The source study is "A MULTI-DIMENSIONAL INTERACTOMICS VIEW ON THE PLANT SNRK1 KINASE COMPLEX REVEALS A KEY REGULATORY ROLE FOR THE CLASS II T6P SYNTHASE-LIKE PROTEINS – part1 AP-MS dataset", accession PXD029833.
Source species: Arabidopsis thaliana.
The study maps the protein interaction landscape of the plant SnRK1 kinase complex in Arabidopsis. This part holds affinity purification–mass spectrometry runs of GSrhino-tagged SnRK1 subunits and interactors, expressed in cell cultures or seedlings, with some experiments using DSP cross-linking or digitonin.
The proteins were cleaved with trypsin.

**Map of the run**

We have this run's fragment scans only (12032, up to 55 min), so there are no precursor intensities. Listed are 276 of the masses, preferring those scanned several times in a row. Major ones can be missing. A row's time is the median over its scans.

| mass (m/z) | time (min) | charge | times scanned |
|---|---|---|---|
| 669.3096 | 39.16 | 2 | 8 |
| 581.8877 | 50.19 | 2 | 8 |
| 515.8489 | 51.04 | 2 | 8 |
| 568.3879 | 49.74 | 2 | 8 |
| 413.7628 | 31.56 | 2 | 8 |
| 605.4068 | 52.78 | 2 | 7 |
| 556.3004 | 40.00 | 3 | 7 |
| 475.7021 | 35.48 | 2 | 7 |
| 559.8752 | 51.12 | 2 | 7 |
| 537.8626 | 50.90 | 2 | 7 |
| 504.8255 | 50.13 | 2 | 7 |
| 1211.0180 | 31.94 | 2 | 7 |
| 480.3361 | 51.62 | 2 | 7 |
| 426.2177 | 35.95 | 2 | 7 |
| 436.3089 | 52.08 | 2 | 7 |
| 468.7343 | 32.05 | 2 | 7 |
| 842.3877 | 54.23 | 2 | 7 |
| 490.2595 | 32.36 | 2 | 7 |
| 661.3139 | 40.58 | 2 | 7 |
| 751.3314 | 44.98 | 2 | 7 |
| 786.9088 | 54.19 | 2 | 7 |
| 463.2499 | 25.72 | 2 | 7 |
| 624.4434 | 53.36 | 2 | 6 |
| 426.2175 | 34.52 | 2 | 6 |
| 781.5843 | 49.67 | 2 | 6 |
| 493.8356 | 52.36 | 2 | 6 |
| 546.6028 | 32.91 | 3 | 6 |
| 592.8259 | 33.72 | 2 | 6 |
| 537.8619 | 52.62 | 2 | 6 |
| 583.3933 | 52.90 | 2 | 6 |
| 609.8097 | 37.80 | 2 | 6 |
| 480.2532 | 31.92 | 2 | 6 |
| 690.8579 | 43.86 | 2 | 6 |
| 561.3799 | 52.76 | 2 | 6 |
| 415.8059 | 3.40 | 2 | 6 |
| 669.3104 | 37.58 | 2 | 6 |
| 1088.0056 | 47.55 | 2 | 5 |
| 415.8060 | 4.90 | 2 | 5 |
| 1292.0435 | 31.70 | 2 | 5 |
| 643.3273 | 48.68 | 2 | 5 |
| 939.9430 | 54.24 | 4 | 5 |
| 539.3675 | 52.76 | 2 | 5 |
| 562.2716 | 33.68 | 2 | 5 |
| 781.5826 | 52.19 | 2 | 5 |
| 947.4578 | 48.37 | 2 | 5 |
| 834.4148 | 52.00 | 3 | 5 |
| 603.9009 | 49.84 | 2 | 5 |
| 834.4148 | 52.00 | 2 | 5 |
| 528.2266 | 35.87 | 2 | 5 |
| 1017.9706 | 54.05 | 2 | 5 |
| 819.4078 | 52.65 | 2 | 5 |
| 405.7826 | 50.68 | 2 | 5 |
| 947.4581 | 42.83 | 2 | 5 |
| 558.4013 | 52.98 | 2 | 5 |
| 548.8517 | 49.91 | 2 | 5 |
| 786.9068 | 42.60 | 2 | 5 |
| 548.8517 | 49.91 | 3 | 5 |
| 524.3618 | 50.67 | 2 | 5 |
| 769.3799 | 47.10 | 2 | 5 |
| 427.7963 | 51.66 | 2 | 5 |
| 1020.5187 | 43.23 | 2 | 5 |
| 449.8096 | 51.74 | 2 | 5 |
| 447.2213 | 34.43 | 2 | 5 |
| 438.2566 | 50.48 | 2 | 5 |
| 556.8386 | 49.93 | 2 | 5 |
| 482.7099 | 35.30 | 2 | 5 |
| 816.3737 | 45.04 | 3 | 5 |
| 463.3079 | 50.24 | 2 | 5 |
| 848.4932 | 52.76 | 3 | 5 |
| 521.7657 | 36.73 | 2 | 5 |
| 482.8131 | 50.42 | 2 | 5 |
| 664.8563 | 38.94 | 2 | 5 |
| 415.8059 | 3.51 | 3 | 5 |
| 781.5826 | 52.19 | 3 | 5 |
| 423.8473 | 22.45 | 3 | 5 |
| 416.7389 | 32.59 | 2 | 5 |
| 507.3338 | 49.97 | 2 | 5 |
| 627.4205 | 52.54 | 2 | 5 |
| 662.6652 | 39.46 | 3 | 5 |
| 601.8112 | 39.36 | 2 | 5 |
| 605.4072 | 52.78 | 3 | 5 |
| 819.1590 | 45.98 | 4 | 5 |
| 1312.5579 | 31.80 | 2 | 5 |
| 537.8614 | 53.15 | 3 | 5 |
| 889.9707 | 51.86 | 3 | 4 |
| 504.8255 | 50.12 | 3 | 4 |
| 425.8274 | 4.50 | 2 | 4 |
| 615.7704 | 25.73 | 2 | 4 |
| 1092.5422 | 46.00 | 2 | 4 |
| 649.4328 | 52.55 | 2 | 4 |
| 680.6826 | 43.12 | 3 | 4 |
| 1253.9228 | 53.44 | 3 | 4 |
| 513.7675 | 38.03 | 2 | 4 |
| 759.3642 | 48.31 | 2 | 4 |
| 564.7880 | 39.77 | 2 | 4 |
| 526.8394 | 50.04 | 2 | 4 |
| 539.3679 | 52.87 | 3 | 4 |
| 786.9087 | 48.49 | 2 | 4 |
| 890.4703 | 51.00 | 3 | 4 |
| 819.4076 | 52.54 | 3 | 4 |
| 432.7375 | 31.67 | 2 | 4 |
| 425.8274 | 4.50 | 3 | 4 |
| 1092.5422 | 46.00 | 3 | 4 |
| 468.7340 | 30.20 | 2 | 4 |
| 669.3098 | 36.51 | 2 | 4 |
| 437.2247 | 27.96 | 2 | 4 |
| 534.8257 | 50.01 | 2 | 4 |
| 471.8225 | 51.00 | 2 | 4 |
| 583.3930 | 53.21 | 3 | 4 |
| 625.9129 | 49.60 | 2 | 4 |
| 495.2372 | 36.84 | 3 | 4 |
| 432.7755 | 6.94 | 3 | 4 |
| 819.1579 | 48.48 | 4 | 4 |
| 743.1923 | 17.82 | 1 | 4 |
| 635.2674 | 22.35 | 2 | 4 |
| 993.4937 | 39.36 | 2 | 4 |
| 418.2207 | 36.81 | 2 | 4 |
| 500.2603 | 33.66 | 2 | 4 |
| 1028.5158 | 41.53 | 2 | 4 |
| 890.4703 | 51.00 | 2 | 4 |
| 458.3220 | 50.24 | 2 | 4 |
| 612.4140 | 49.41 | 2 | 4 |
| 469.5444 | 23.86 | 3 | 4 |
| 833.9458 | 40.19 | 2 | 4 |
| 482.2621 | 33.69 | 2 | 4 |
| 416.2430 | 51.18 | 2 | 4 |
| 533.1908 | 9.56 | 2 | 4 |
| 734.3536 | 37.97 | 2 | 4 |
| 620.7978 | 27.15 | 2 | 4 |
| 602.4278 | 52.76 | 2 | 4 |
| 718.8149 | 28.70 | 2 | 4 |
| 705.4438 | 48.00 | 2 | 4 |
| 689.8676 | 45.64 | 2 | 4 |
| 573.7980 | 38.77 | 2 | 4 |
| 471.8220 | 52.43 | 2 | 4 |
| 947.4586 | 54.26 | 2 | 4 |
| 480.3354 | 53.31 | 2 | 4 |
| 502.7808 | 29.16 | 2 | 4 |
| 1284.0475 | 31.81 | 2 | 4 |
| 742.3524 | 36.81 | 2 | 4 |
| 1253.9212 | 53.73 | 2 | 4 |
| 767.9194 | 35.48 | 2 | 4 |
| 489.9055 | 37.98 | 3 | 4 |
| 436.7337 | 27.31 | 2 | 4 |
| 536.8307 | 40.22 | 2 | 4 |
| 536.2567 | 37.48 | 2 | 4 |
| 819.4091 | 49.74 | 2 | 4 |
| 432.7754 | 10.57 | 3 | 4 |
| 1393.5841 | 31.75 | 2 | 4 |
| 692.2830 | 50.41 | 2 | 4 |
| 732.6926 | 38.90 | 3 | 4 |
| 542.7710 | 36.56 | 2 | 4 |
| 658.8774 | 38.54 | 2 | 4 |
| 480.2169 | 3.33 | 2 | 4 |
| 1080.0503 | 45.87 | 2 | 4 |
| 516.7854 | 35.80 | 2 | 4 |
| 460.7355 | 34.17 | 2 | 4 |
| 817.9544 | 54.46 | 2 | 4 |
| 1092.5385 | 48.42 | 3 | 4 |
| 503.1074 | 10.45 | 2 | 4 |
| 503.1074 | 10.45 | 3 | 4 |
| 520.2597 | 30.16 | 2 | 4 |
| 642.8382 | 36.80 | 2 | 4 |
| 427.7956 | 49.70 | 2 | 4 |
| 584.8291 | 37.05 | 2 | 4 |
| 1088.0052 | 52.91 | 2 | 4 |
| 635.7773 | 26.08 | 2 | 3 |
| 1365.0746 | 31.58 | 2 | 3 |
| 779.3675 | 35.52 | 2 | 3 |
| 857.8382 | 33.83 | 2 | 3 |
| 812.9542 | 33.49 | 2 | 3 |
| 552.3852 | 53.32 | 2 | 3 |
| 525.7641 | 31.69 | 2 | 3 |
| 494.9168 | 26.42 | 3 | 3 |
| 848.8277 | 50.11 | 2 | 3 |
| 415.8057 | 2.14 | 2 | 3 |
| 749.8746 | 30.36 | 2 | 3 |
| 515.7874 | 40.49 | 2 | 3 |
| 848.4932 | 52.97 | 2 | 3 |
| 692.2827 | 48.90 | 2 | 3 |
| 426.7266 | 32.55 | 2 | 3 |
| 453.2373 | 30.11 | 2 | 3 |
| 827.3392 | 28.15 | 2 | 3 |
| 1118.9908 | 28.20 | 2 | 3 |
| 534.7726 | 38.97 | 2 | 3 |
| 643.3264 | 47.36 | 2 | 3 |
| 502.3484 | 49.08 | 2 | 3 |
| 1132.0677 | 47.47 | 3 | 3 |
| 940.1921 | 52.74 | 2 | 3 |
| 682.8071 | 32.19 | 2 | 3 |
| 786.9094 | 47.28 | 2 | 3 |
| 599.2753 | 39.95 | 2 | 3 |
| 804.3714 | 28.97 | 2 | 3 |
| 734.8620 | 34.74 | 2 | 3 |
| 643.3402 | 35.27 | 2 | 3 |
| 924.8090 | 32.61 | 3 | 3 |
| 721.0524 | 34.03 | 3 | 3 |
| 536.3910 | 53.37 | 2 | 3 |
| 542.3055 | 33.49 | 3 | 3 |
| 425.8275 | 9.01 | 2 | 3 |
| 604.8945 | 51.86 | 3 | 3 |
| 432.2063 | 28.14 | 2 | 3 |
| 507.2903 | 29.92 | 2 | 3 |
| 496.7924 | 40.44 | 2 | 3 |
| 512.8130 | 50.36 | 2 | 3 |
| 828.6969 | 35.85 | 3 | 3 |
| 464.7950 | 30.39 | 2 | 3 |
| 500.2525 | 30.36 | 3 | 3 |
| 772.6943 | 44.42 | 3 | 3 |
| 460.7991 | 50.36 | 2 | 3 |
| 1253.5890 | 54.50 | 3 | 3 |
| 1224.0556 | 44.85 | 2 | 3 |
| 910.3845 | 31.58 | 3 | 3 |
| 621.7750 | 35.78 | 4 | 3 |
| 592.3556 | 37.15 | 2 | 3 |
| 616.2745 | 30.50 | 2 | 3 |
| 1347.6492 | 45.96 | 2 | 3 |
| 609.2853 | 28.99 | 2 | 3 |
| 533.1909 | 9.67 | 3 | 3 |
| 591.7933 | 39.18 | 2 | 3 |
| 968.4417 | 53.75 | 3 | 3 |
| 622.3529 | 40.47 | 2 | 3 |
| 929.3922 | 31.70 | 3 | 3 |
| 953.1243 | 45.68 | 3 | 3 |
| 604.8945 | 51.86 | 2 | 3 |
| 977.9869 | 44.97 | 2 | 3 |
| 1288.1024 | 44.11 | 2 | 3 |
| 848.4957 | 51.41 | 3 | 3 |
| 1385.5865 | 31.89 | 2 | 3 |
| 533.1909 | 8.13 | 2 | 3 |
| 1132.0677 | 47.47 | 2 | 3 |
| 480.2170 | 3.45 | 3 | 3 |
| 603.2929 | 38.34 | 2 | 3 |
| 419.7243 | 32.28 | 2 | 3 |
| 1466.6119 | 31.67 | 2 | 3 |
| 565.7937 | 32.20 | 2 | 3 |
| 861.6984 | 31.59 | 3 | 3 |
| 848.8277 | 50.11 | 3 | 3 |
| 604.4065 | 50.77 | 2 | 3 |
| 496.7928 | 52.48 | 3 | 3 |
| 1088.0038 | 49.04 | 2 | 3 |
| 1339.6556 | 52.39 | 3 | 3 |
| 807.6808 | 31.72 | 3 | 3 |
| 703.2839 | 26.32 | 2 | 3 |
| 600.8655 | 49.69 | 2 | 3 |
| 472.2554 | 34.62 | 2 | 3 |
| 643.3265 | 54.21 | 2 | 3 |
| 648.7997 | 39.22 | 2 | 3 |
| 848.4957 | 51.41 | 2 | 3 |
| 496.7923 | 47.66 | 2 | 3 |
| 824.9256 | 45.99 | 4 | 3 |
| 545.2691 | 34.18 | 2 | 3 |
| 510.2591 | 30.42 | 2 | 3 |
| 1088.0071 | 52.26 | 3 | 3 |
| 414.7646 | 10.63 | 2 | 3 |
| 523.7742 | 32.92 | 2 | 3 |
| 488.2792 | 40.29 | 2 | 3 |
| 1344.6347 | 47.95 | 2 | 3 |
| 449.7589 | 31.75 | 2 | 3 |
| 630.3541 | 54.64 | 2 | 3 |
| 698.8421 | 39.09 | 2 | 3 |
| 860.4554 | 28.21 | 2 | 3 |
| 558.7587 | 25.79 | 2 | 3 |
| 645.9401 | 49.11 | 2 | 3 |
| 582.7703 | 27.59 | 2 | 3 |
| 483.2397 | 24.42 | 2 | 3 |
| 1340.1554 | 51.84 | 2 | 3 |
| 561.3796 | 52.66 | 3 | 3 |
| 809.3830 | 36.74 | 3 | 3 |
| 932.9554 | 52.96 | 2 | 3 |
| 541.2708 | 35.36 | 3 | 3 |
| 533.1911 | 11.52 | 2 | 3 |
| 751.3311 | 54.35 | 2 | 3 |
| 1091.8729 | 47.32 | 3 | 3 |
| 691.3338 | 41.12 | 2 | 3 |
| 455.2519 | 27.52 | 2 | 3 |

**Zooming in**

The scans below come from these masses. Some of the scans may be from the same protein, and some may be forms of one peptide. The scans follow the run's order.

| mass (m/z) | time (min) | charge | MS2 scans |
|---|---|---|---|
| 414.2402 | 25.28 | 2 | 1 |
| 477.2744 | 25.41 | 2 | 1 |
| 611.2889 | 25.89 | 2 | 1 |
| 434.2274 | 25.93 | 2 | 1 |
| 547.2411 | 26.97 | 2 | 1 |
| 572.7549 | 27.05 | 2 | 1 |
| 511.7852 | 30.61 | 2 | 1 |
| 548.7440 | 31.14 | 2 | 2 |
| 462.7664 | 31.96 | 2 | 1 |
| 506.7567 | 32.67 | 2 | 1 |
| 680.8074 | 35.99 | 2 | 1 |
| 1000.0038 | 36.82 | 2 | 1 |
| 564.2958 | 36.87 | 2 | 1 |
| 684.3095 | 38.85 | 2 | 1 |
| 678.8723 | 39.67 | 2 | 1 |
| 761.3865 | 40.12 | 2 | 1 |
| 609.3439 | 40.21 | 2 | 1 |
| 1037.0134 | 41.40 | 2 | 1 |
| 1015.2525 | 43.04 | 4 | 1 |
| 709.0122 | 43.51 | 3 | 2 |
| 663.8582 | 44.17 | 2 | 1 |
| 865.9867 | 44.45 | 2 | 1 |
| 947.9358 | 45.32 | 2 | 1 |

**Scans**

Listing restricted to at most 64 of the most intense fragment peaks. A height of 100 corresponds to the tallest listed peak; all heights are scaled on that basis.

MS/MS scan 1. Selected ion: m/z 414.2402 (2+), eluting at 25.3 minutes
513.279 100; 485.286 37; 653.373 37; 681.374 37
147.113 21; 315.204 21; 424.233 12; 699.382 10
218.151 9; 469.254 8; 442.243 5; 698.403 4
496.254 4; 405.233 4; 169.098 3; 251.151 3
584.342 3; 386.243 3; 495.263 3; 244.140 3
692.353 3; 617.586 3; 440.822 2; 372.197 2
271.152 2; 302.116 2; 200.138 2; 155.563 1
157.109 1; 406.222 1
Annotation: 147.113 (y1 +K) | 218.151 (y2 +A) | 315.204 (y3 +P) | 386.243 (y4 +A) | 584.342 (y6 +PT) | 244.140 (b2 +RS) | 442.243 (b4 +PT) | 513.279 (b5 +A) | 681.374 (b7 +PA) | 200.138 (y2-H2O) | 424.233 (b4-H2O) | 496.254 (b5-NH3) | 485.286 (a5) | 653.373 (a7) | 405.233 (parent-H2O^2) | 169.098 (int. AP)
Best hit: RSPTAPAK
Certainty: 99%

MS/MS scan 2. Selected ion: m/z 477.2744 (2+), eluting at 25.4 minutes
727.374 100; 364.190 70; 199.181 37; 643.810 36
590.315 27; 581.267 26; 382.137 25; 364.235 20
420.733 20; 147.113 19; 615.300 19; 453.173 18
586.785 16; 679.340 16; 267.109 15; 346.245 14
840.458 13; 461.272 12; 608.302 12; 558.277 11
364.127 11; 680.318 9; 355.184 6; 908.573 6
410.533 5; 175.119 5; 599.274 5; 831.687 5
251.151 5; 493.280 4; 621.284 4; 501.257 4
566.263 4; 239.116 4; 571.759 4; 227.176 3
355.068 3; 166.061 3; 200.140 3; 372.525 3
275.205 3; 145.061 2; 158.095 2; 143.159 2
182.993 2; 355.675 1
Annotation: 147.113 (y1 +K) | 275.205 (y2 +K) | 346.245 (y3 +A) | 461.272 (y4 +D) | 590.315 (y5 +E) | 727.374 (y6 +H) | 364.190 (y6^2) | 840.458 (y7 +I) | 420.733 (y7^2) | 227.176 (b2 +II) | 364.235 (b3 +H) | 493.280 (b4 +E) | 608.302 (b5 +D) | 679.340 (b6 +A) | 355.184 (y6-H2O^2) | 355.675 (y6-NH3^2) | 199.181 (a2) | 200.140 (int. AK) | 239.116 (int. HE-CO) | 251.151 (int. IH) | 267.109 (int. HE) | 364.127 (int. HED-H2O) | 382.137 (int. HED) | 453.173 (int. HEDA)
Best hit: IIHEDAKK
Certainty: 99%

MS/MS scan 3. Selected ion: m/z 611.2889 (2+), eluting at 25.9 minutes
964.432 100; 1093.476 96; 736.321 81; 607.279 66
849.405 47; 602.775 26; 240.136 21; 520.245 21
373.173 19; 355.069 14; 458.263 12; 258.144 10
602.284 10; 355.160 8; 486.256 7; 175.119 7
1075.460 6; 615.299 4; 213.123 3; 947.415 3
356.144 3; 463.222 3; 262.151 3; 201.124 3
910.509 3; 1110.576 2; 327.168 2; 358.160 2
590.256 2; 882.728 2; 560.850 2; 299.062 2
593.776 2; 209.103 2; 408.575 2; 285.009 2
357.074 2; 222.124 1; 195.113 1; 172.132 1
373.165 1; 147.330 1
Annotation: 175.119 (y1 +R) | 262.151 (y2 +S) | 463.222 (y4 +SN) | 520.245 (y5 +G) | 607.279 (y6 +S) | 736.321 (y7 +E) | 849.405 (y8 +I) | 964.432 (y9 +D) | 1093.476 (y10 +E) | 258.144 (b2 +KE) | 373.173 (b3 +D) | 486.256 (b4 +I) | 615.299 (b5 +E) | 590.256 (y6-NH3) | 1075.460 (y10-H2O) | 240.136 (b2-H2O) | 355.160 (b3-H2O) | 356.144 (b3-NH3) | 458.263 (a4) | 602.284 (parent-H2O^2) | 602.775 (parent-NH3^2) | 358.160 (int. EDI)
Best hit: KEDIESGSNSR
Certainty: 99%

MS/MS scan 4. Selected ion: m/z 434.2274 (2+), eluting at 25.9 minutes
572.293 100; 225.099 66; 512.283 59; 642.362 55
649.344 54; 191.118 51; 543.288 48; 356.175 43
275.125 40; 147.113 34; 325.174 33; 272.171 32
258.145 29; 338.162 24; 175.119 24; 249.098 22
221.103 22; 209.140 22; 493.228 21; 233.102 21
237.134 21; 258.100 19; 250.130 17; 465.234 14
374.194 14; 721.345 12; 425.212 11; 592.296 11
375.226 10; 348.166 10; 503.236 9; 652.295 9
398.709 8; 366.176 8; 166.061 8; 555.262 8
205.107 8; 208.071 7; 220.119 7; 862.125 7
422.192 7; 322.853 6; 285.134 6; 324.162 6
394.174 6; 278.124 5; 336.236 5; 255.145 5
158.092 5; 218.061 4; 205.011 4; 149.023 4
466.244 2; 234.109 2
Annotation: 147.113 (y1 +K) | 375.226 (y3 +VE) | 512.283 (y4 +H) | 649.344 (y5 +H) | 325.174 (y5^2) | 398.709 (y6^2 +F) | 356.175 (b3 +AFH) | 493.228 (b4 +H) | 592.296 (b5 +V) | 721.345 (b6 +E) | 258.145 (y2-H2O) | 338.162 (b3-H2O) | 191.118 (a2) | 465.234 (a4) | 348.166 (int. HVE-H2O) | 366.176 (int. HVE) | 374.194 (int. HHV) | 422.192 (int. FHH) | 503.236 (int. HHVE)
Best hit: AFHHVEK
Certainty: 99%

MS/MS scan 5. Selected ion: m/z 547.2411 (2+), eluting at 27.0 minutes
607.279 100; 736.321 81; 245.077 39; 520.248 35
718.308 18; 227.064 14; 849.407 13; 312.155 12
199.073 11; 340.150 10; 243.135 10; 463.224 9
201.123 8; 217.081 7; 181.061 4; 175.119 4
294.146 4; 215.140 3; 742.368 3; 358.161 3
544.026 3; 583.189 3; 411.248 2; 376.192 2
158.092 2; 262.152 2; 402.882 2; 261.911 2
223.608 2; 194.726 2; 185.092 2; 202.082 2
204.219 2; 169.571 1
Against scan 3, the neutral mass is about 128.10 Da lighter. The peaks in common include that scan's y1, y2, y4, y5, y6, y7 and y8. Shifted by that mass: scan 3's b3 to 245.077 (b2 here), b4 to 358.161 (b3 here).
Annotation: 175.119 (y1 +R) | 262.152 (y2 +S) | 376.192 (y3 +N) | 463.224 (y4 +S) | 520.248 (y5 +G) | 607.279 (y6 +S) | 736.321 (y7 +E) | 849.407 (y8 +I) | 245.077 (b2 +ED) | 358.161 (b3 +I) | 158.092 (y1-NH3) | 718.308 (y7-H2O) | 227.064 (b2-H2O) | 340.150 (b3-H2O) | 217.081 (a2) | 202.082 (int. SN) | 215.140 (int. IE-CO) | 243.135 (int. IE)
Best hit: EDIESGSNSR
Certainty: 99%

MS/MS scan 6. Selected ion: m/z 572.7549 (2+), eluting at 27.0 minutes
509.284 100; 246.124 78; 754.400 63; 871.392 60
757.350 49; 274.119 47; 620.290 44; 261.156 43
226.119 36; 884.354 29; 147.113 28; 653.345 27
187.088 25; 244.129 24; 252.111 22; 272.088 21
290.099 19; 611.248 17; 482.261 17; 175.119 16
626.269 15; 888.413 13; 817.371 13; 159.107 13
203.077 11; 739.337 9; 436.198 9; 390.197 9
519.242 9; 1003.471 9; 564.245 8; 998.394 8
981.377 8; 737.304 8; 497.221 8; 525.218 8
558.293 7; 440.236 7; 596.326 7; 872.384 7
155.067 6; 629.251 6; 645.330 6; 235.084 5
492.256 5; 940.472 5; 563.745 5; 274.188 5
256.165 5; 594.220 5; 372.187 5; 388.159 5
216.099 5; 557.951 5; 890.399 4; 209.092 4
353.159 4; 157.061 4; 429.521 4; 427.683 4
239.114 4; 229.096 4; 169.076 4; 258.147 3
Annotation: 147.113 (y1 +K) | 261.156 (y2 +N) | 390.197 (y3 +E) | 519.242 (y4 +E) | 620.290 (y5 +T) | 757.350 (y6 +H) | 871.392 (y7 +N) | 436.198 (y7^2) | 274.119 (b2 +SW) | 388.159 (b3 +N) | 525.218 (b4 +H) | 626.269 (b5 +T) | 884.354 (b7 +EE) | 998.394 (b8 +N) | 244.129 (y2-NH3) | 372.187 (y3-H2O) | 739.337 (y6-H2O) | 427.683 (y7-NH3^2) | 737.304 (b6-H2O) | 981.377 (b8-NH3) | 246.124 (a2) | 563.745 (parent-H2O^2) | 564.245 (parent-NH3^2) | 239.114 (int. HT) | 252.111 (int. NH) | 353.159 (int. NHT)
Best hit: SWNHTEENK
Certainty: 99%

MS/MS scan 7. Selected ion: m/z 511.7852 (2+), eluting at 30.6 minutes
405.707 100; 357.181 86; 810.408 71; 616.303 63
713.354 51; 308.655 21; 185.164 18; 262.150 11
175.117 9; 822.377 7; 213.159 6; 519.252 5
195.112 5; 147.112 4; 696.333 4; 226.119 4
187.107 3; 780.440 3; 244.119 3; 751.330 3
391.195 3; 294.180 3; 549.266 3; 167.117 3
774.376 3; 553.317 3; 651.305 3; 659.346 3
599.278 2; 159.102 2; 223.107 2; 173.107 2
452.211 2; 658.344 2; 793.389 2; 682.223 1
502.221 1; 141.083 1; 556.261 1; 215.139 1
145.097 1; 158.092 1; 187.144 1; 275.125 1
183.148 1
Annotation: 175.117 (y1 +R) | 262.150 (y2 +S) | 391.195 (y3 +E) | 519.252 (y4 +Q) | 616.303 (y5 +P) | 308.655 (y5^2) | 713.354 (y6 +P) | 357.181 (y6^2) | 810.408 (y7 +P) | 405.707 (y7^2) | 213.159 (b2 +VL) | 158.092 (y1-NH3) | 502.221 (y4-NH3) | 599.278 (y5-NH3) | 696.333 (y6-NH3) | 185.164 (a2) | 167.117 (int. PP-CO) | 195.112 (int. PP) | 226.119 (int. PQ) | 452.211 (int. PPQE) | 549.266 (int. PPPQE)
Best hit: VLPPPQESR
Certainty: 99%

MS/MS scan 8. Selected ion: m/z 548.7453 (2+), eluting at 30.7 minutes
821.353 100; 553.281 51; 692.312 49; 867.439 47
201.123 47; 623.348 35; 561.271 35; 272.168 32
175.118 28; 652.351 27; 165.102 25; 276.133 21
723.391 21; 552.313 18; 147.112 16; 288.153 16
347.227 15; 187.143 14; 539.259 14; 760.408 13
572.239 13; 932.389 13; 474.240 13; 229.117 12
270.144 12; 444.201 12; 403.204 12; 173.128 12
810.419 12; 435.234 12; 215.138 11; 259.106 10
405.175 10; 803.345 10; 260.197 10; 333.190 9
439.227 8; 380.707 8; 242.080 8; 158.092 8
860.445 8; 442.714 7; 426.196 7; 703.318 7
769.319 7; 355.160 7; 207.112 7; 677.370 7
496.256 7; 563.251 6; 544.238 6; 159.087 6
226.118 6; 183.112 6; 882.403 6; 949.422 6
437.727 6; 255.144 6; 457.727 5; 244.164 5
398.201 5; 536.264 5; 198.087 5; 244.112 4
Annotation: 175.118 (y1 +R) | 403.204 (y4 +GGN) | 474.240 (y5 +A) | 561.271 (y6 +S) | 692.312 (y7 +M) | 821.353 (y8 +E) | 276.133 (b2 +FQ) | 405.175 (b3 +E) | 158.092 (y1-NH3) | 803.345 (y8-H2O) | 932.389 (y9-NH3) | 259.106 (b2-NH3)
Best hit: FQEMSAGGNR
Certainty: 99%

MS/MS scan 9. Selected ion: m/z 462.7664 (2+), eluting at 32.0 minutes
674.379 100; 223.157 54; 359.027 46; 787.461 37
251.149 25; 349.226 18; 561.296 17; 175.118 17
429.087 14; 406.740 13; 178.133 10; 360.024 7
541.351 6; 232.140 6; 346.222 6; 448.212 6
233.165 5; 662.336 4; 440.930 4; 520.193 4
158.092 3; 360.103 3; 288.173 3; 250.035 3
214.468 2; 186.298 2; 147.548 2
Annotation: 175.118 (y1 +R) | 232.140 (y2 +G) | 448.212 (y4 +SE) | 561.296 (y5 +L) | 674.379 (y6 +I) | 787.461 (y7 +I) | 251.149 (b2 +HI) | 158.092 (y1-NH3) | 346.222 (b3-H2O) | 223.157 (a2)
Best hit: HIILSEGR
Certainty: 99%

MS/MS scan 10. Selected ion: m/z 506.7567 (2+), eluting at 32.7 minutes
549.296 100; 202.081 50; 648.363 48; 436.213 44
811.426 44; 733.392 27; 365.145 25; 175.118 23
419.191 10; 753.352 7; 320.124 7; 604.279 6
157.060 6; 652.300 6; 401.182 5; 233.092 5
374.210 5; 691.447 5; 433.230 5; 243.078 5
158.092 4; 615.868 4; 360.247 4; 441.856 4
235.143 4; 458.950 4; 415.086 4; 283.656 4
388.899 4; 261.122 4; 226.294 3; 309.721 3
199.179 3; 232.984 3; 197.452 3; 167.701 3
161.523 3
Annotation: 175.118 (y1 +R) | 436.213 (y4 +SSS) | 549.296 (y5 +L) | 648.363 (y6 +V) | 811.426 (y7 +Y) | 202.081 (b2 +SN) | 365.145 (b3 +Y) | 158.092 (y1-NH3)
Best hit: SNYVLSSSR
Certainty: 99%

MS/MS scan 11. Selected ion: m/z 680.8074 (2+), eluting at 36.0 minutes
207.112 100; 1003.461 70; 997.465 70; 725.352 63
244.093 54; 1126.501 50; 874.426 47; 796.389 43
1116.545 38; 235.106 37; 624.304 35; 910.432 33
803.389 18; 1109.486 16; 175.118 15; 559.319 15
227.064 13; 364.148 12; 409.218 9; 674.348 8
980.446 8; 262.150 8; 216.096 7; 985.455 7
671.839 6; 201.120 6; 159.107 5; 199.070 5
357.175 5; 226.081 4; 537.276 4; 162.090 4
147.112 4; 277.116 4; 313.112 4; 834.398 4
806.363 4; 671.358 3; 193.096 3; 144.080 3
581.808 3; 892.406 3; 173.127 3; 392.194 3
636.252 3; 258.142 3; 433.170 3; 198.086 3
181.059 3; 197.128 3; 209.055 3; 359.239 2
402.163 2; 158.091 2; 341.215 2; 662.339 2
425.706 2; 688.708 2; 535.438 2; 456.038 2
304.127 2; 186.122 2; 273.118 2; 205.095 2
Annotation: 175.118 (y1 +R) | 262.150 (y2 +S) | 409.218 (y3 +F) | 537.276 (y4 +Q) | 624.304 (y5 +S) | 725.352 (y6 +T) | 796.389 (y7 +A) | 910.432 (y8 +N) | 997.465 (y9 +S) | 1126.501 (y10 +E) | 235.106 (b2 +SF) | 364.148 (b3 +E) | 636.252 (b6 +SNA) | 158.091 (y1-NH3) | 392.194 (y3-NH3) | 980.446 (y9-NH3) | 1109.486 (y10-NH3) | 433.170 (b4-H2O) | 207.112 (a2) | 198.086 (int. SQ-H2O) | 216.096 (int. SQ) | 273.118 (int. SNA) | 277.116 (int. FE)
Best hit: SFESNATSQFSR
Certainty: 99%

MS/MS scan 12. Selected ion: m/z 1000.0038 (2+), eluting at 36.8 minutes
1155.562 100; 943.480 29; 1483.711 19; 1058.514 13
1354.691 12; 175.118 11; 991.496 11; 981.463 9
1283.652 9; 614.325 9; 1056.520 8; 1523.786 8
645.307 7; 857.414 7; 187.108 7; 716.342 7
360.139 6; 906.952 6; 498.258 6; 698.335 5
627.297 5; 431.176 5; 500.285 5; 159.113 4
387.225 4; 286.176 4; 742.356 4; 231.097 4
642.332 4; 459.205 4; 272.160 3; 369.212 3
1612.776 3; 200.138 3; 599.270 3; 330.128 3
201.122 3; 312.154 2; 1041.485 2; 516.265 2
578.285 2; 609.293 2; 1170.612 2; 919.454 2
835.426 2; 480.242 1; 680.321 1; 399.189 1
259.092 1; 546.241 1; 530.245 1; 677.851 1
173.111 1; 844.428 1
Annotation: 175.118 (y1 +R) | 500.285 (y4 +PID) | 614.325 (y5 +N) | 943.480 (y8 +SIE) | 1058.514 (y9 +N(+0.98)) | 1155.562 (y10 +P) | 578.285 (y10^2) | 1283.652 (y11 +K) | 642.332 (y11^2) | 1354.691 (y12 +A) | 677.851 (y12^2) | 1612.776 (y14 +EE) | 857.414 (y15^2 +T) | 906.952 (y16^2 +V) | 187.108 (b2 +SV) | 286.176 (b3 +V) | 387.225 (b4 +T) | 516.265 (b5 +E) | 645.307 (b6 +E) | 716.342 (b7 +A) | 1056.520 (b10 +KPN(+0.98)) | 1041.485 (y9-NH3) | 369.212 (b4-H2O) | 498.258 (b5-H2O) | 627.297 (b6-H2O) | 698.335 (b7-H2O) | 159.113 (a2) | 991.496 (parent-NH3^2) | 200.138 (int. AK) | 201.122 (int. VT) | 231.097 (int. TE) | 259.092 (int. EE) | 330.128 (int. EEA) | 360.139 (int. TEE) | 431.176 (int. TEEA) | 459.205 (int. VTEE)
Best hit: SVVTEEAKPN(+0.98)SIENPIDR
Certainty: 99%

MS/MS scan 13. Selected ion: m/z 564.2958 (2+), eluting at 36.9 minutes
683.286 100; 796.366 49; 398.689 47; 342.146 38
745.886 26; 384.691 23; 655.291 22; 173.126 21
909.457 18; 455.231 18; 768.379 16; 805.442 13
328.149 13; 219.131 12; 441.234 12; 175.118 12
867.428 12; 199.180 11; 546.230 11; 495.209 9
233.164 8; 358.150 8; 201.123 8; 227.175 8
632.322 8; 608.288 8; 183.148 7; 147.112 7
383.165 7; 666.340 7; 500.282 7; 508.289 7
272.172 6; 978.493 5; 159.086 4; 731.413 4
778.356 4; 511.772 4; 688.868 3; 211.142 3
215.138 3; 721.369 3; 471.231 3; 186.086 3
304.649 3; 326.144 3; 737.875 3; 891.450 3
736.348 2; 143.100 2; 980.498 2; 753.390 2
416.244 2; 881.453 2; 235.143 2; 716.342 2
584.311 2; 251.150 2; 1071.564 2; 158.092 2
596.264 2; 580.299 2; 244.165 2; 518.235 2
Annotation: 219.131 (y2 +LS) | 326.144 (b3 +STH) | 383.165 (b4 +G) | 546.230 (b5 +Y) | 683.286 (b6 +H) | 342.146 (b6^2) | 796.366 (b7 +I) | 398.689 (b7^2) | 909.457 (b8 +I) | 455.231 (b8^2) | 511.772 (b9^2 +L) | 201.123 (y2-H2O) | 778.356 (b7-H2O) | 891.450 (b8-H2O) | 518.235 (a5) | 655.291 (a6) | 768.379 (a7) | 881.453 (a8) | 199.180 (int. II-CO) | 227.175 (int. II) | 251.150 (int. HI) | 358.150 (int. HGY) | 471.231 (int. GYHI) | 495.209 (int. HGYH)
Best hit: STHGYHIILS
Certainty: 99%

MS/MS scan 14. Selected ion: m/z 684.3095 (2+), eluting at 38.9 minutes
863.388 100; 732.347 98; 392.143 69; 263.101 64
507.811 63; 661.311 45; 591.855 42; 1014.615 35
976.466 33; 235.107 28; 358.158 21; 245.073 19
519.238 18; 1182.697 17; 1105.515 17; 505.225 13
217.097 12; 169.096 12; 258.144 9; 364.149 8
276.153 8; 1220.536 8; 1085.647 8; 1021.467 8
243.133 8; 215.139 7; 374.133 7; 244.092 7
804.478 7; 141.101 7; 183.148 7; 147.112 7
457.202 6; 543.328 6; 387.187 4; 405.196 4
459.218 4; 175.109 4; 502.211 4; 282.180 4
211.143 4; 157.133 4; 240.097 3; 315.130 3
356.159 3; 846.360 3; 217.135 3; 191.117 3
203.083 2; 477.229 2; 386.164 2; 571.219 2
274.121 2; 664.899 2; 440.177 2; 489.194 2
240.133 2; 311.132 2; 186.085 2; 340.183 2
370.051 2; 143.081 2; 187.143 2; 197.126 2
Annotation: 147.112 (y1 +K) | 276.153 (y2 +E) | 405.196 (y3 +E) | 519.238 (y4 +N) | 661.311 (y6 +AA) | 732.347 (y7 +A) | 863.388 (y8 +M) | 976.466 (y9 +L) | 1105.515 (y10 +E) | 1220.536 (y11 +D) | 263.101 (b2 +FD) | 392.143 (b3 +E) | 505.225 (b4 +L) | 258.144 (y2-H2O) | 387.187 (y3-H2O) | 502.211 (y4-NH3) | 846.360 (y8-NH3) | 374.133 (b3-H2O) | 235.107 (a2) | 364.149 (a3) | 477.229 (a4) | 143.081 (int. AA) | 186.085 (int. AN) | 203.083 (int. MA) | 215.139 (int. EL-CO) | 243.133 (int. EL) | 244.092 (int. NE) | 245.073 (int. DE) | 274.121 (int. MAA) | 315.130 (int. ANE) | 358.158 (int. DEL) | 386.164 (int. AANE)
Best hit: FDELMAAANEEK
Certainty: 99%

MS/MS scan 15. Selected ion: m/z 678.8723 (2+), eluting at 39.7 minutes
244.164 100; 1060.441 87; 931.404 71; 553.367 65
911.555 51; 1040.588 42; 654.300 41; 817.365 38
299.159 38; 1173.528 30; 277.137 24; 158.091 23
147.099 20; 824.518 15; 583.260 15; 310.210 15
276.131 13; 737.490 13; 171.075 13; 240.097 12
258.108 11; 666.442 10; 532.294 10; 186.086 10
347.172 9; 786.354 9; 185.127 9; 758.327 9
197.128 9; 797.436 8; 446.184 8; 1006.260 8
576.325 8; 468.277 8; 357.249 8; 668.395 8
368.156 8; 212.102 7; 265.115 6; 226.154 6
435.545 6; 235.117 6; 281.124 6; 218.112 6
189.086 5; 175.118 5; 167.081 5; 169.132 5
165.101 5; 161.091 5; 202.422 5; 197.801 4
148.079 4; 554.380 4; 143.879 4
Annotation: 244.164 (y2 +PK) | 357.249 (y3 +I) | 553.367 (y5 +PV) | 666.442 (y6 +L) | 737.490 (y7 +A) | 824.518 (y8 +S) | 911.555 (y9 +S) | 1040.588 (y10 +E) | 189.086 (b2 +ST) | 446.184 (b4 +QE) | 226.154 (y2-H2O) | 576.325 (y11-NH3^2) | 171.075 (b2-H2O) | 786.354 (b8-H2O) | 161.091 (a2) | 310.210 (int. LPV)
Best hit: STQESSALPVIPK
Certainty: 99%
Probable co-eluting peptide: NALENYAYNMR [z=2] - 175.118 (y1) | 186.086 (b2) | 583.260 (y4) | 654.300 (y5) | 817.365 (y6) | 931.404 (y7) | 1060.441 (y8) | 1173.528 (y9)

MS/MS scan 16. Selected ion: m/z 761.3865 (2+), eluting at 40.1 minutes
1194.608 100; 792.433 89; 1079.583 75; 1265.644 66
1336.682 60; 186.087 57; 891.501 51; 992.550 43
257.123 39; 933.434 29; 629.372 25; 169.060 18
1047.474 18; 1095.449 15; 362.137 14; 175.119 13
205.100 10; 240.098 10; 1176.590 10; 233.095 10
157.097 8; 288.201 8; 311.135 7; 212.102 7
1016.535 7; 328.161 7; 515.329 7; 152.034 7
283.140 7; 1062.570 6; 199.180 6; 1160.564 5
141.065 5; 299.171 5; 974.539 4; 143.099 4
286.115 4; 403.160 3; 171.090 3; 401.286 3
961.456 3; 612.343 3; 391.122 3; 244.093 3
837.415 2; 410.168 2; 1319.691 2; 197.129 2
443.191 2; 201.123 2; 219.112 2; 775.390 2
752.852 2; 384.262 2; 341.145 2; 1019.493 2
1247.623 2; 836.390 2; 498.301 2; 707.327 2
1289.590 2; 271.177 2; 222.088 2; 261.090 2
Annotation: 175.119 (y1 +R) | 288.201 (y2 +I) | 401.286 (y3 +L) | 515.329 (y4 +N) | 629.372 (y5 +N) | 792.433 (y6 +Y) | 891.501 (y7 +V) | 992.550 (y8 +T) | 1079.583 (y9 +S) | 1194.608 (y10 +D) | 1265.644 (y11 +A) | 1336.682 (y12 +A) | 186.087 (b2 +GQ) | 257.123 (b3 +A) | 328.161 (b4 +A) | 443.191 (b5 +D) | 271.177 (y2-NH3) | 384.262 (y3-NH3) | 498.301 (y4-NH3) | 612.343 (y5-NH3) | 974.539 (y8-H2O) | 1176.590 (y10-H2O) | 169.060 (b2-NH3) | 240.098 (b3-NH3) | 311.135 (b4-NH3) | 201.123 (int. TV)
Best hit: GQAADSTVYNNLIR
Certainty: 99%

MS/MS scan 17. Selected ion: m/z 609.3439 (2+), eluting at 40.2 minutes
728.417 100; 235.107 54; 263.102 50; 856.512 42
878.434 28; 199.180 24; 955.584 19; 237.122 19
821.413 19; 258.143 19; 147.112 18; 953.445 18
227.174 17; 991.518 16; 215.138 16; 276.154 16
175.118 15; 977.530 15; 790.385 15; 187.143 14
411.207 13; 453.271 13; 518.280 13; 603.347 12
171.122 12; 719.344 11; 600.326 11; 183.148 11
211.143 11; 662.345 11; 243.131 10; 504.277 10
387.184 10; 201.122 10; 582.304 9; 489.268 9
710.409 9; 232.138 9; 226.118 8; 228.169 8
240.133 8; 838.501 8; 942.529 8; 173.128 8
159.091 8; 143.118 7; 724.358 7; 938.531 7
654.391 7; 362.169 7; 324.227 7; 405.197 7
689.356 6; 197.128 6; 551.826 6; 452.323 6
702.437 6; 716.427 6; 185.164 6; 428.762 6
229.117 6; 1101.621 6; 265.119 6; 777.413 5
Annotation: 147.112 (y1 +K) | 276.154 (y2 +E) | 405.197 (y3 +E) | 518.280 (y4 +L) | 728.417 (y6 +PL) | 856.512 (y7 +K) | 428.762 (y7^2) | 955.584 (y8 +V) | 551.826 (y9^2 +F) | 263.102 (b2 +DF) | 362.169 (b3 +V) | 942.529 (b8) | 258.143 (y2-H2O) | 387.184 (y3-H2O) | 710.409 (y6-H2O) | 838.501 (y7-H2O) | 235.107 (a2) | 183.148 (int. PL-CO) | 199.180 (int. LL-CO) | 211.143 (int. PL) | 215.138 (int. LE-CO) | 227.174 (int. LL) | 228.169 (int. VK) | 243.131 (int. LE) | 324.227 (int. PLL) | 452.323 (int. KPLL) | 453.271 (int. PLLE)
Best hit: DFVKPLLEEK
Certainty: 99%

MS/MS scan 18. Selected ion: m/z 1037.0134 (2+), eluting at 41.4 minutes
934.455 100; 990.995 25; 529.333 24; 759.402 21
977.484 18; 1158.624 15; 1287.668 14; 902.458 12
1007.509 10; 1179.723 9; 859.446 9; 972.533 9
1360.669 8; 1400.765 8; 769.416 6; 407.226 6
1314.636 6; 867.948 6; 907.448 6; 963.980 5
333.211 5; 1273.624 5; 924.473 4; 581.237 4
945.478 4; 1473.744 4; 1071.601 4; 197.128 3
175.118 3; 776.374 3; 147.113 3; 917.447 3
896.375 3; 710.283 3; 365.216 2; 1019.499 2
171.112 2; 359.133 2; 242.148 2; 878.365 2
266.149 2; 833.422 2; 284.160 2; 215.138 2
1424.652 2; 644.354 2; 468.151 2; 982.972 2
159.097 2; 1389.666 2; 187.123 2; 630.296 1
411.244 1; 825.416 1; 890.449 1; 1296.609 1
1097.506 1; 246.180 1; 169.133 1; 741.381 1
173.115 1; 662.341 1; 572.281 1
Annotation: 147.113 (y1 +K) | 365.216 (y3 +FA) | 662.341 (y6 +PAE) | 759.402 (y7 +P) | 1158.624 (y11) | 1273.624 (y12 +N(+0.98)) | 1360.669 (y13 +S) | 1473.744 (y14 +L) | 242.148 (b2 +LQ) | 1314.636 (b12) | 963.980 (b18^2) | 741.381 (y7-H2O) | 907.448 (y17-H2O^2) | 1296.609 (b12-H2O)
Best hit: LQDGWLSN(+0.98)GDKVPPAEFAK
Certainty: 95%

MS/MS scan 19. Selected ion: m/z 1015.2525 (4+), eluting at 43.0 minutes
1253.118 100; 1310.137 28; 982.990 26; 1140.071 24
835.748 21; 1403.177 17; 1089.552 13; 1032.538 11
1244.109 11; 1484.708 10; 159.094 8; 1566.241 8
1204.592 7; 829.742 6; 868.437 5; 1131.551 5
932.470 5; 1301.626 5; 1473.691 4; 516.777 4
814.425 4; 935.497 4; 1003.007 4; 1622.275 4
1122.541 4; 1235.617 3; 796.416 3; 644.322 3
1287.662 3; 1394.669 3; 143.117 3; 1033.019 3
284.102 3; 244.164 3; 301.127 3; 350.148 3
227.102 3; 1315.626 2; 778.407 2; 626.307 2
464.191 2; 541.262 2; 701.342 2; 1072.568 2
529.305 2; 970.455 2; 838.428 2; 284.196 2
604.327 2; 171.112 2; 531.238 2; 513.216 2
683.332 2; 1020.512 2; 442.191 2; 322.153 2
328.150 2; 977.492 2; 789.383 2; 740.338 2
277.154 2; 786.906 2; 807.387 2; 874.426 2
Annotation: 244.164 (y2 +PK) | 604.327 (y6) | 935.497 (y9 +PPH) | 1032.538 (y10 +P) | 516.777 (y10^2) | 1287.662 (y13 +PSA) | 786.906 (y15^2 +ER) | 868.437 (y16^2 +Y) | 932.470 (y17^2 +Q) | 982.990 (y18^2 +T) | 1089.552 (y20^2 +NV) | 1140.071 (y21^2 +T) | 1204.592 (y22^2 +E) | 1253.118 (y23^2 +P) | 835.748 (y23^3) | 1310.137 (y24^2 +N) | 1403.177 (y25^2 +W) | 1484.708 (y26^2 +Y) | 1566.241 (y27^2 +Y) | 171.112 (b2 +GL) | 284.196 (b3 +I) | 644.322 (b7) | 701.342 (b8 +G) | 814.425 (b9 +I) | 1131.551 (y21-NH3^2) | 1244.109 (y23-H2O^2) | 1301.626 (y24-NH3^2) | 1394.669 (y25-NH3^2) | 626.307 (b7-H2O) | 683.332 (b8-H2O) | 796.416 (b9-H2O) | 1072.568 (b11-H2O) | 1235.617 (b12-H2O) | 143.117 (a2) | 227.102 (int. PE) | 277.154 (int. LY) | 301.127 (int. WN) | 322.153 (int. YW-CO) | 328.150 (int. PET) | 350.148 (int. YW) | 442.191 (int. NPET) | 464.191 (int. YWN) | 541.262 (int. PETNV) | 159.094 (W immonium)
Best hit: GLIDGSTGILYYWNPETNVTQYERPSAPPPHSATTPK
Certainty: 99%

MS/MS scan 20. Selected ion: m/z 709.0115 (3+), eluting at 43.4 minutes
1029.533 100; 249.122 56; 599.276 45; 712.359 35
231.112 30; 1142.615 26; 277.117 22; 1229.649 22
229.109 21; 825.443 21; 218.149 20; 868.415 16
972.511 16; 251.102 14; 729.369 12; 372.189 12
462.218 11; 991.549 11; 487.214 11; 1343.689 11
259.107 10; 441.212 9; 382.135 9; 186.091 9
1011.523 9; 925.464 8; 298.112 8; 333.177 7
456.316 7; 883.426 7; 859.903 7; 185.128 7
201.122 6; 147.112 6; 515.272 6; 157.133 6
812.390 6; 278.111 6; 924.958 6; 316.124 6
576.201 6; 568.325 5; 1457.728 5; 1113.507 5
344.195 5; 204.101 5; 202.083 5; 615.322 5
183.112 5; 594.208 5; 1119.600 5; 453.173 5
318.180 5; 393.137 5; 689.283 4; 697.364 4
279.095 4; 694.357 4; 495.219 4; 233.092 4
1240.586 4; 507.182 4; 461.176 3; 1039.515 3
Annotation: 147.112 (y1 +K) | 218.149 (y2 +A) | 333.177 (y3 +D) | 462.218 (y4 +E) | 599.276 (y5 +H) | 712.359 (y6 +I) | 825.443 (y7 +I) | 972.511 (y8 +F) | 1029.533 (y9 +G) | 515.272 (y9^2) | 1142.615 (y10 +I) | 1229.649 (y11 +S) | 615.322 (y11^2) | 1343.689 (y12 +N) | 1457.728 (y13 +N) | 729.369 (y13^2) | 868.415 (y15^2 +DY) | 924.958 (y16^2 +L) | 277.117 (b2 +EF) | 201.122 (y2-NH3) | 1011.523 (y9-H2O) | 859.903 (y15-NH3^2) | 259.107 (b2-H2O) | 372.189 (b3-H2O) | 487.214 (b4-H2O) | 249.122 (a2) | 202.083 (int. NS) | 251.102 (int. DY-CO) | 278.111 (int. YN) | 279.095 (int. DY) | 298.112 (int. NNS-H2O) | 316.124 (int. NNS) | 318.180 (int. IGF) | 382.135 (int. HED) | 393.137 (int. DYN) | 453.173 (int. HEDA) | 495.219 (int. IHED) | 507.182 (int. DYNN) | 925.464 (y16^2 isotope)
Best hit: EFLDYNNSIGFIIHEDAK
Certainty: 99%

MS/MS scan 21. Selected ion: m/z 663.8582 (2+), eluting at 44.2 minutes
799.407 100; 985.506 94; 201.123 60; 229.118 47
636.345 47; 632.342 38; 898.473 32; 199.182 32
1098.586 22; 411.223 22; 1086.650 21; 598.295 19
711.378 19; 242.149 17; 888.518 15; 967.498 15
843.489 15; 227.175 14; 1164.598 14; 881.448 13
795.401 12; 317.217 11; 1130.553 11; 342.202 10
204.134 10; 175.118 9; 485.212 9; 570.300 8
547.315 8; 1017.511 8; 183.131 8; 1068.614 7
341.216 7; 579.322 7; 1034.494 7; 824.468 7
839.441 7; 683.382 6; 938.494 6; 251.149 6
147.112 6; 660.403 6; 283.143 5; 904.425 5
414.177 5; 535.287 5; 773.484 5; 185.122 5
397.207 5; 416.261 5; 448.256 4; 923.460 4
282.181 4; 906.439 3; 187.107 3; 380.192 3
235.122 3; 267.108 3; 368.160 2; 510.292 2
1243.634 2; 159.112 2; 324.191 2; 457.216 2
Annotation: 175.118 (y1 +R) | 416.261 (y3 +LQ) | 579.322 (y4 +Y) | 636.345 (y5 +G) | 799.407 (y6 +Y) | 898.473 (y7 +V) | 985.506 (y8 +S) | 1098.586 (y9 +L) | 229.118 (b2 +DL) | 342.202 (b3 +L) | 881.448 (y7-NH3) | 967.498 (y8-H2O) | 324.191 (b3-H2O) | 411.223 (b4-H2O) | 510.292 (b5-H2O) | 201.123 (a2) | 159.112 (int. SV-CO) | 187.107 (int. SV) | 199.182 (int. LL-CO) | 227.175 (int. LL) | 242.149 (int. LQ)
Best hit: DLLSVYGYLQR
Certainty: 99%

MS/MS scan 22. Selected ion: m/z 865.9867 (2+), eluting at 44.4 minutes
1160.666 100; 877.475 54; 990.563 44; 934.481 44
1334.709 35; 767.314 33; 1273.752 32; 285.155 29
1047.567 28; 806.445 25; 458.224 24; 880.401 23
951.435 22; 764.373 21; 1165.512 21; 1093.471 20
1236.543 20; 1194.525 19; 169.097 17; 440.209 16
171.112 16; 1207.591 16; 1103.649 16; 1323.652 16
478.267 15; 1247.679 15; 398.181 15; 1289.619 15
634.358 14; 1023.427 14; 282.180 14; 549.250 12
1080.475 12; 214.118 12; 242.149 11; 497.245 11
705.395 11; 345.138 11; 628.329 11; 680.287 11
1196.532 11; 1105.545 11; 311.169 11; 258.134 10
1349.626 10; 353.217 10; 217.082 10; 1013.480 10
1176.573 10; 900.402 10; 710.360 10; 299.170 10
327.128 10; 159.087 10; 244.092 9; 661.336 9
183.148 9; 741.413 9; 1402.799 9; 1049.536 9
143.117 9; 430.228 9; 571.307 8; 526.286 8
Annotation: 478.267 (y4) | 634.358 (y6 +GV) | 705.395 (y7 +A) | 806.445 (y8 +T) | 877.475 (y9 +A) | 990.563 (y10 +L) | 1103.649 (y11 +L) | 1160.666 (y12 +G) | 1273.752 (y13 +I) | 1402.799 (y14 +E) | 171.112 (b2 +IG) | 242.149 (b3 +A) | 458.224 (b5 +SE) | 571.307 (b6 +I) | 628.329 (b7 +G) | 741.413 (b8 +L) | 311.169 (b4-H2O) | 440.209 (b5-H2O) | 143.117 (a2) | 430.228 (a5) | 345.138 (int. GASE)
Best hit: IGASEIGLLATAGVTMVK
Certainty: 99%
Probable co-eluting peptide: AVNISSLLGISTDTVNK [z=2] - 285.155 (b3) | 764.373 (y7) | 934.481 (y9) | 1047.567 (y10) | 1247.679 (y12) | 1334.709 (y13)

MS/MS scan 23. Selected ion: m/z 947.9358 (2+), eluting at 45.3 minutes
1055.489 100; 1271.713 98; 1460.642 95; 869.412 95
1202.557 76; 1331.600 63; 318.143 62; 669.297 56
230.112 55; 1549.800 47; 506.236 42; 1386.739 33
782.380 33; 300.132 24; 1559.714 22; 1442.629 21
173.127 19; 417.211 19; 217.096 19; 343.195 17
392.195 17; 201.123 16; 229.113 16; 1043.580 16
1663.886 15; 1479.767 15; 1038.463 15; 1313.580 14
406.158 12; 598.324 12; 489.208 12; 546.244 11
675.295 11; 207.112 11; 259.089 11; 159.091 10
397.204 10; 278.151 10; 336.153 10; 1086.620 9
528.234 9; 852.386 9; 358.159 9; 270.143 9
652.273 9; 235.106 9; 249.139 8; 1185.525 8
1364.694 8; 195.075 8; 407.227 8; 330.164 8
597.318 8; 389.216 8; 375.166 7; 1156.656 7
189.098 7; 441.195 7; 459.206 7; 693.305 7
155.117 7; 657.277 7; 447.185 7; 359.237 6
Annotation: 278.151 (y2 +MK) | 392.195 (y3 +N) | 506.236 (y4 +N) | 669.297 (y5 +Y) | 782.380 (y6 +L) | 869.412 (y7 +S) | 1055.489 (y8 +W) | 1202.557 (y9 +F) | 1331.600 (y10 +E) | 1460.642 (y11 +E) | 1559.714 (y12 +V) | 235.106 (b2 +FS) | 336.153 (b3 +T) | 693.305 (b6 +VEE) | 375.166 (y3-NH3) | 489.208 (y4-NH3) | 652.273 (y5-NH3) | 852.386 (y7-NH3) | 1038.463 (y8-NH3) | 1185.525 (y9-NH3) | 1313.580 (y10-H2O) | 1442.629 (y11-H2O) | 217.096 (b2-H2O) | 318.143 (b3-H2O) | 417.211 (b4-H2O) | 675.295 (b6-H2O) | 207.112 (a2) | 173.127 (int. TV-CO) | 201.123 (int. TV) | 259.089 (int. EE) | 330.164 (int. TVE) | 358.159 (int. VEE) | 406.158 (int. EEF) | 459.206 (int. TVEE) | 159.091 (W immonium)
Best hit: FSTVEEFWSLYNNMK
Certainty: 99%

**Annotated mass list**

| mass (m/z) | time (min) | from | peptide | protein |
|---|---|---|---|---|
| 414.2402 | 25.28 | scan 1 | RSPTAPAK | Btz domain-containing protein (A0A5S9UHV7) |
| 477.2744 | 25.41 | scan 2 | IIHEDAKK | EIF4E1 |
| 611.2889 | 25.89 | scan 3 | KEDIESGSNSR | Uncharacterized protein (A0A178V8C7) |
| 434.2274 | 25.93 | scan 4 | AFHHVEK | Uncharacterized protein (A0A178V8C7) |
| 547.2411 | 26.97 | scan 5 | EDIESGSNSR | Uncharacterized protein (A0A178V8C7) |
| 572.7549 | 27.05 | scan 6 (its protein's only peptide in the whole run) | SWNHTEENK | NFYC9 (or a close relative) (rests on one peptide) |
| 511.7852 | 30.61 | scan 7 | VLPPPQESR | Uncharacterized protein (A0A178V8C7) |
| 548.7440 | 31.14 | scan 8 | FQEMSAGGNR | Btz domain-containing protein (A0A5S9UHV7) |
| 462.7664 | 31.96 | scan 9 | HIILSEGR | Peptidyl-prolyl cis-trans isomerase (A0A178WE75) |
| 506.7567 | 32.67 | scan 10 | SNYVLSSSR | Uncharacterized protein (A0A178V8C7) |
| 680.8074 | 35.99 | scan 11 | SFESNATSQFSR | Uncharacterized protein (A0A178V8C7) |
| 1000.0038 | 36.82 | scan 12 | SVVTEEAKPN(+0.98)SIENPIDR | EIF4E1 |
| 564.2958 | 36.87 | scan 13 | STHGYHIILS | Peptidyl-prolyl cis-trans isomerase (A0A178WE75) |
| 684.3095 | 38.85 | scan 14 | FDELMAAANEEK | IRP5 |
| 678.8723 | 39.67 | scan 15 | STQESSALPVIPK | Uncharacterized protein (A0A178V8C7) |
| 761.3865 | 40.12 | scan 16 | GQAADSTVYNNLIR | GRP23 |
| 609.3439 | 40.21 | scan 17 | DFVKPLLEEK | CNX1 |
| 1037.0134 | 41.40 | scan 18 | LQDGWLSN(+0.98)GDKVPPAEFAK | Peptidyl-prolyl cis-trans isomerase (A0A178WE75) |
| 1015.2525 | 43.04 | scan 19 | GLIDGSTGILYYWNPETNVTQYERPSAPPPHSATTPK | RH40 |
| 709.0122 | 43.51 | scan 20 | EFLDYNNSIGFIIHEDAK | EIF4E1 |
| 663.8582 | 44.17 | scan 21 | DLLSVYGYLQR | At1g15480 |
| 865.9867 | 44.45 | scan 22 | IGASEIGLLATAGVTMVK | CNX1 |
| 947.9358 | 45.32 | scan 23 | FSTVEEFWSLYNNMK | EIF4E1 |

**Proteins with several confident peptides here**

- Scans 1 and 8: 2 peptides of Btz domain-containing protein (C24_LOCUS1577, A0A5S9UHV7). These scans cover residues 124-133 and 256-263 of its 619 residues.
- Scans 2, 12, 20 and 23: 4 peptides of Eukaryotic translation initiation factor 4E-1 (EIF4E1, O23252). These scans cover residues 9-26, 92-106 and 206-224 of its 235 residues.
- Scans 3, 4, 5, 7, 10, 11 and 15: 7 peptides of Uncharacterized protein (AXX17_At3g44550, A0A178V8C7). These scans cover residues 167-173, 394-402, 676-687, 703-713, 831-839 and 1609-1621 of its 2221 residues.
- Scans 9, 13 and 18: 3 peptides of Peptidyl-prolyl cis-trans isomerase (At1g26550, A0A178WE75). These scans cover residues 63-81 and 128-140 of its 142 residues.
- Scans 17 and 22: 2 peptides of Molybdopterin biosynthesis protein CNX1 (CNX1, Q39054). These scans cover residues 169-186 and 274-283 of its 670 residues.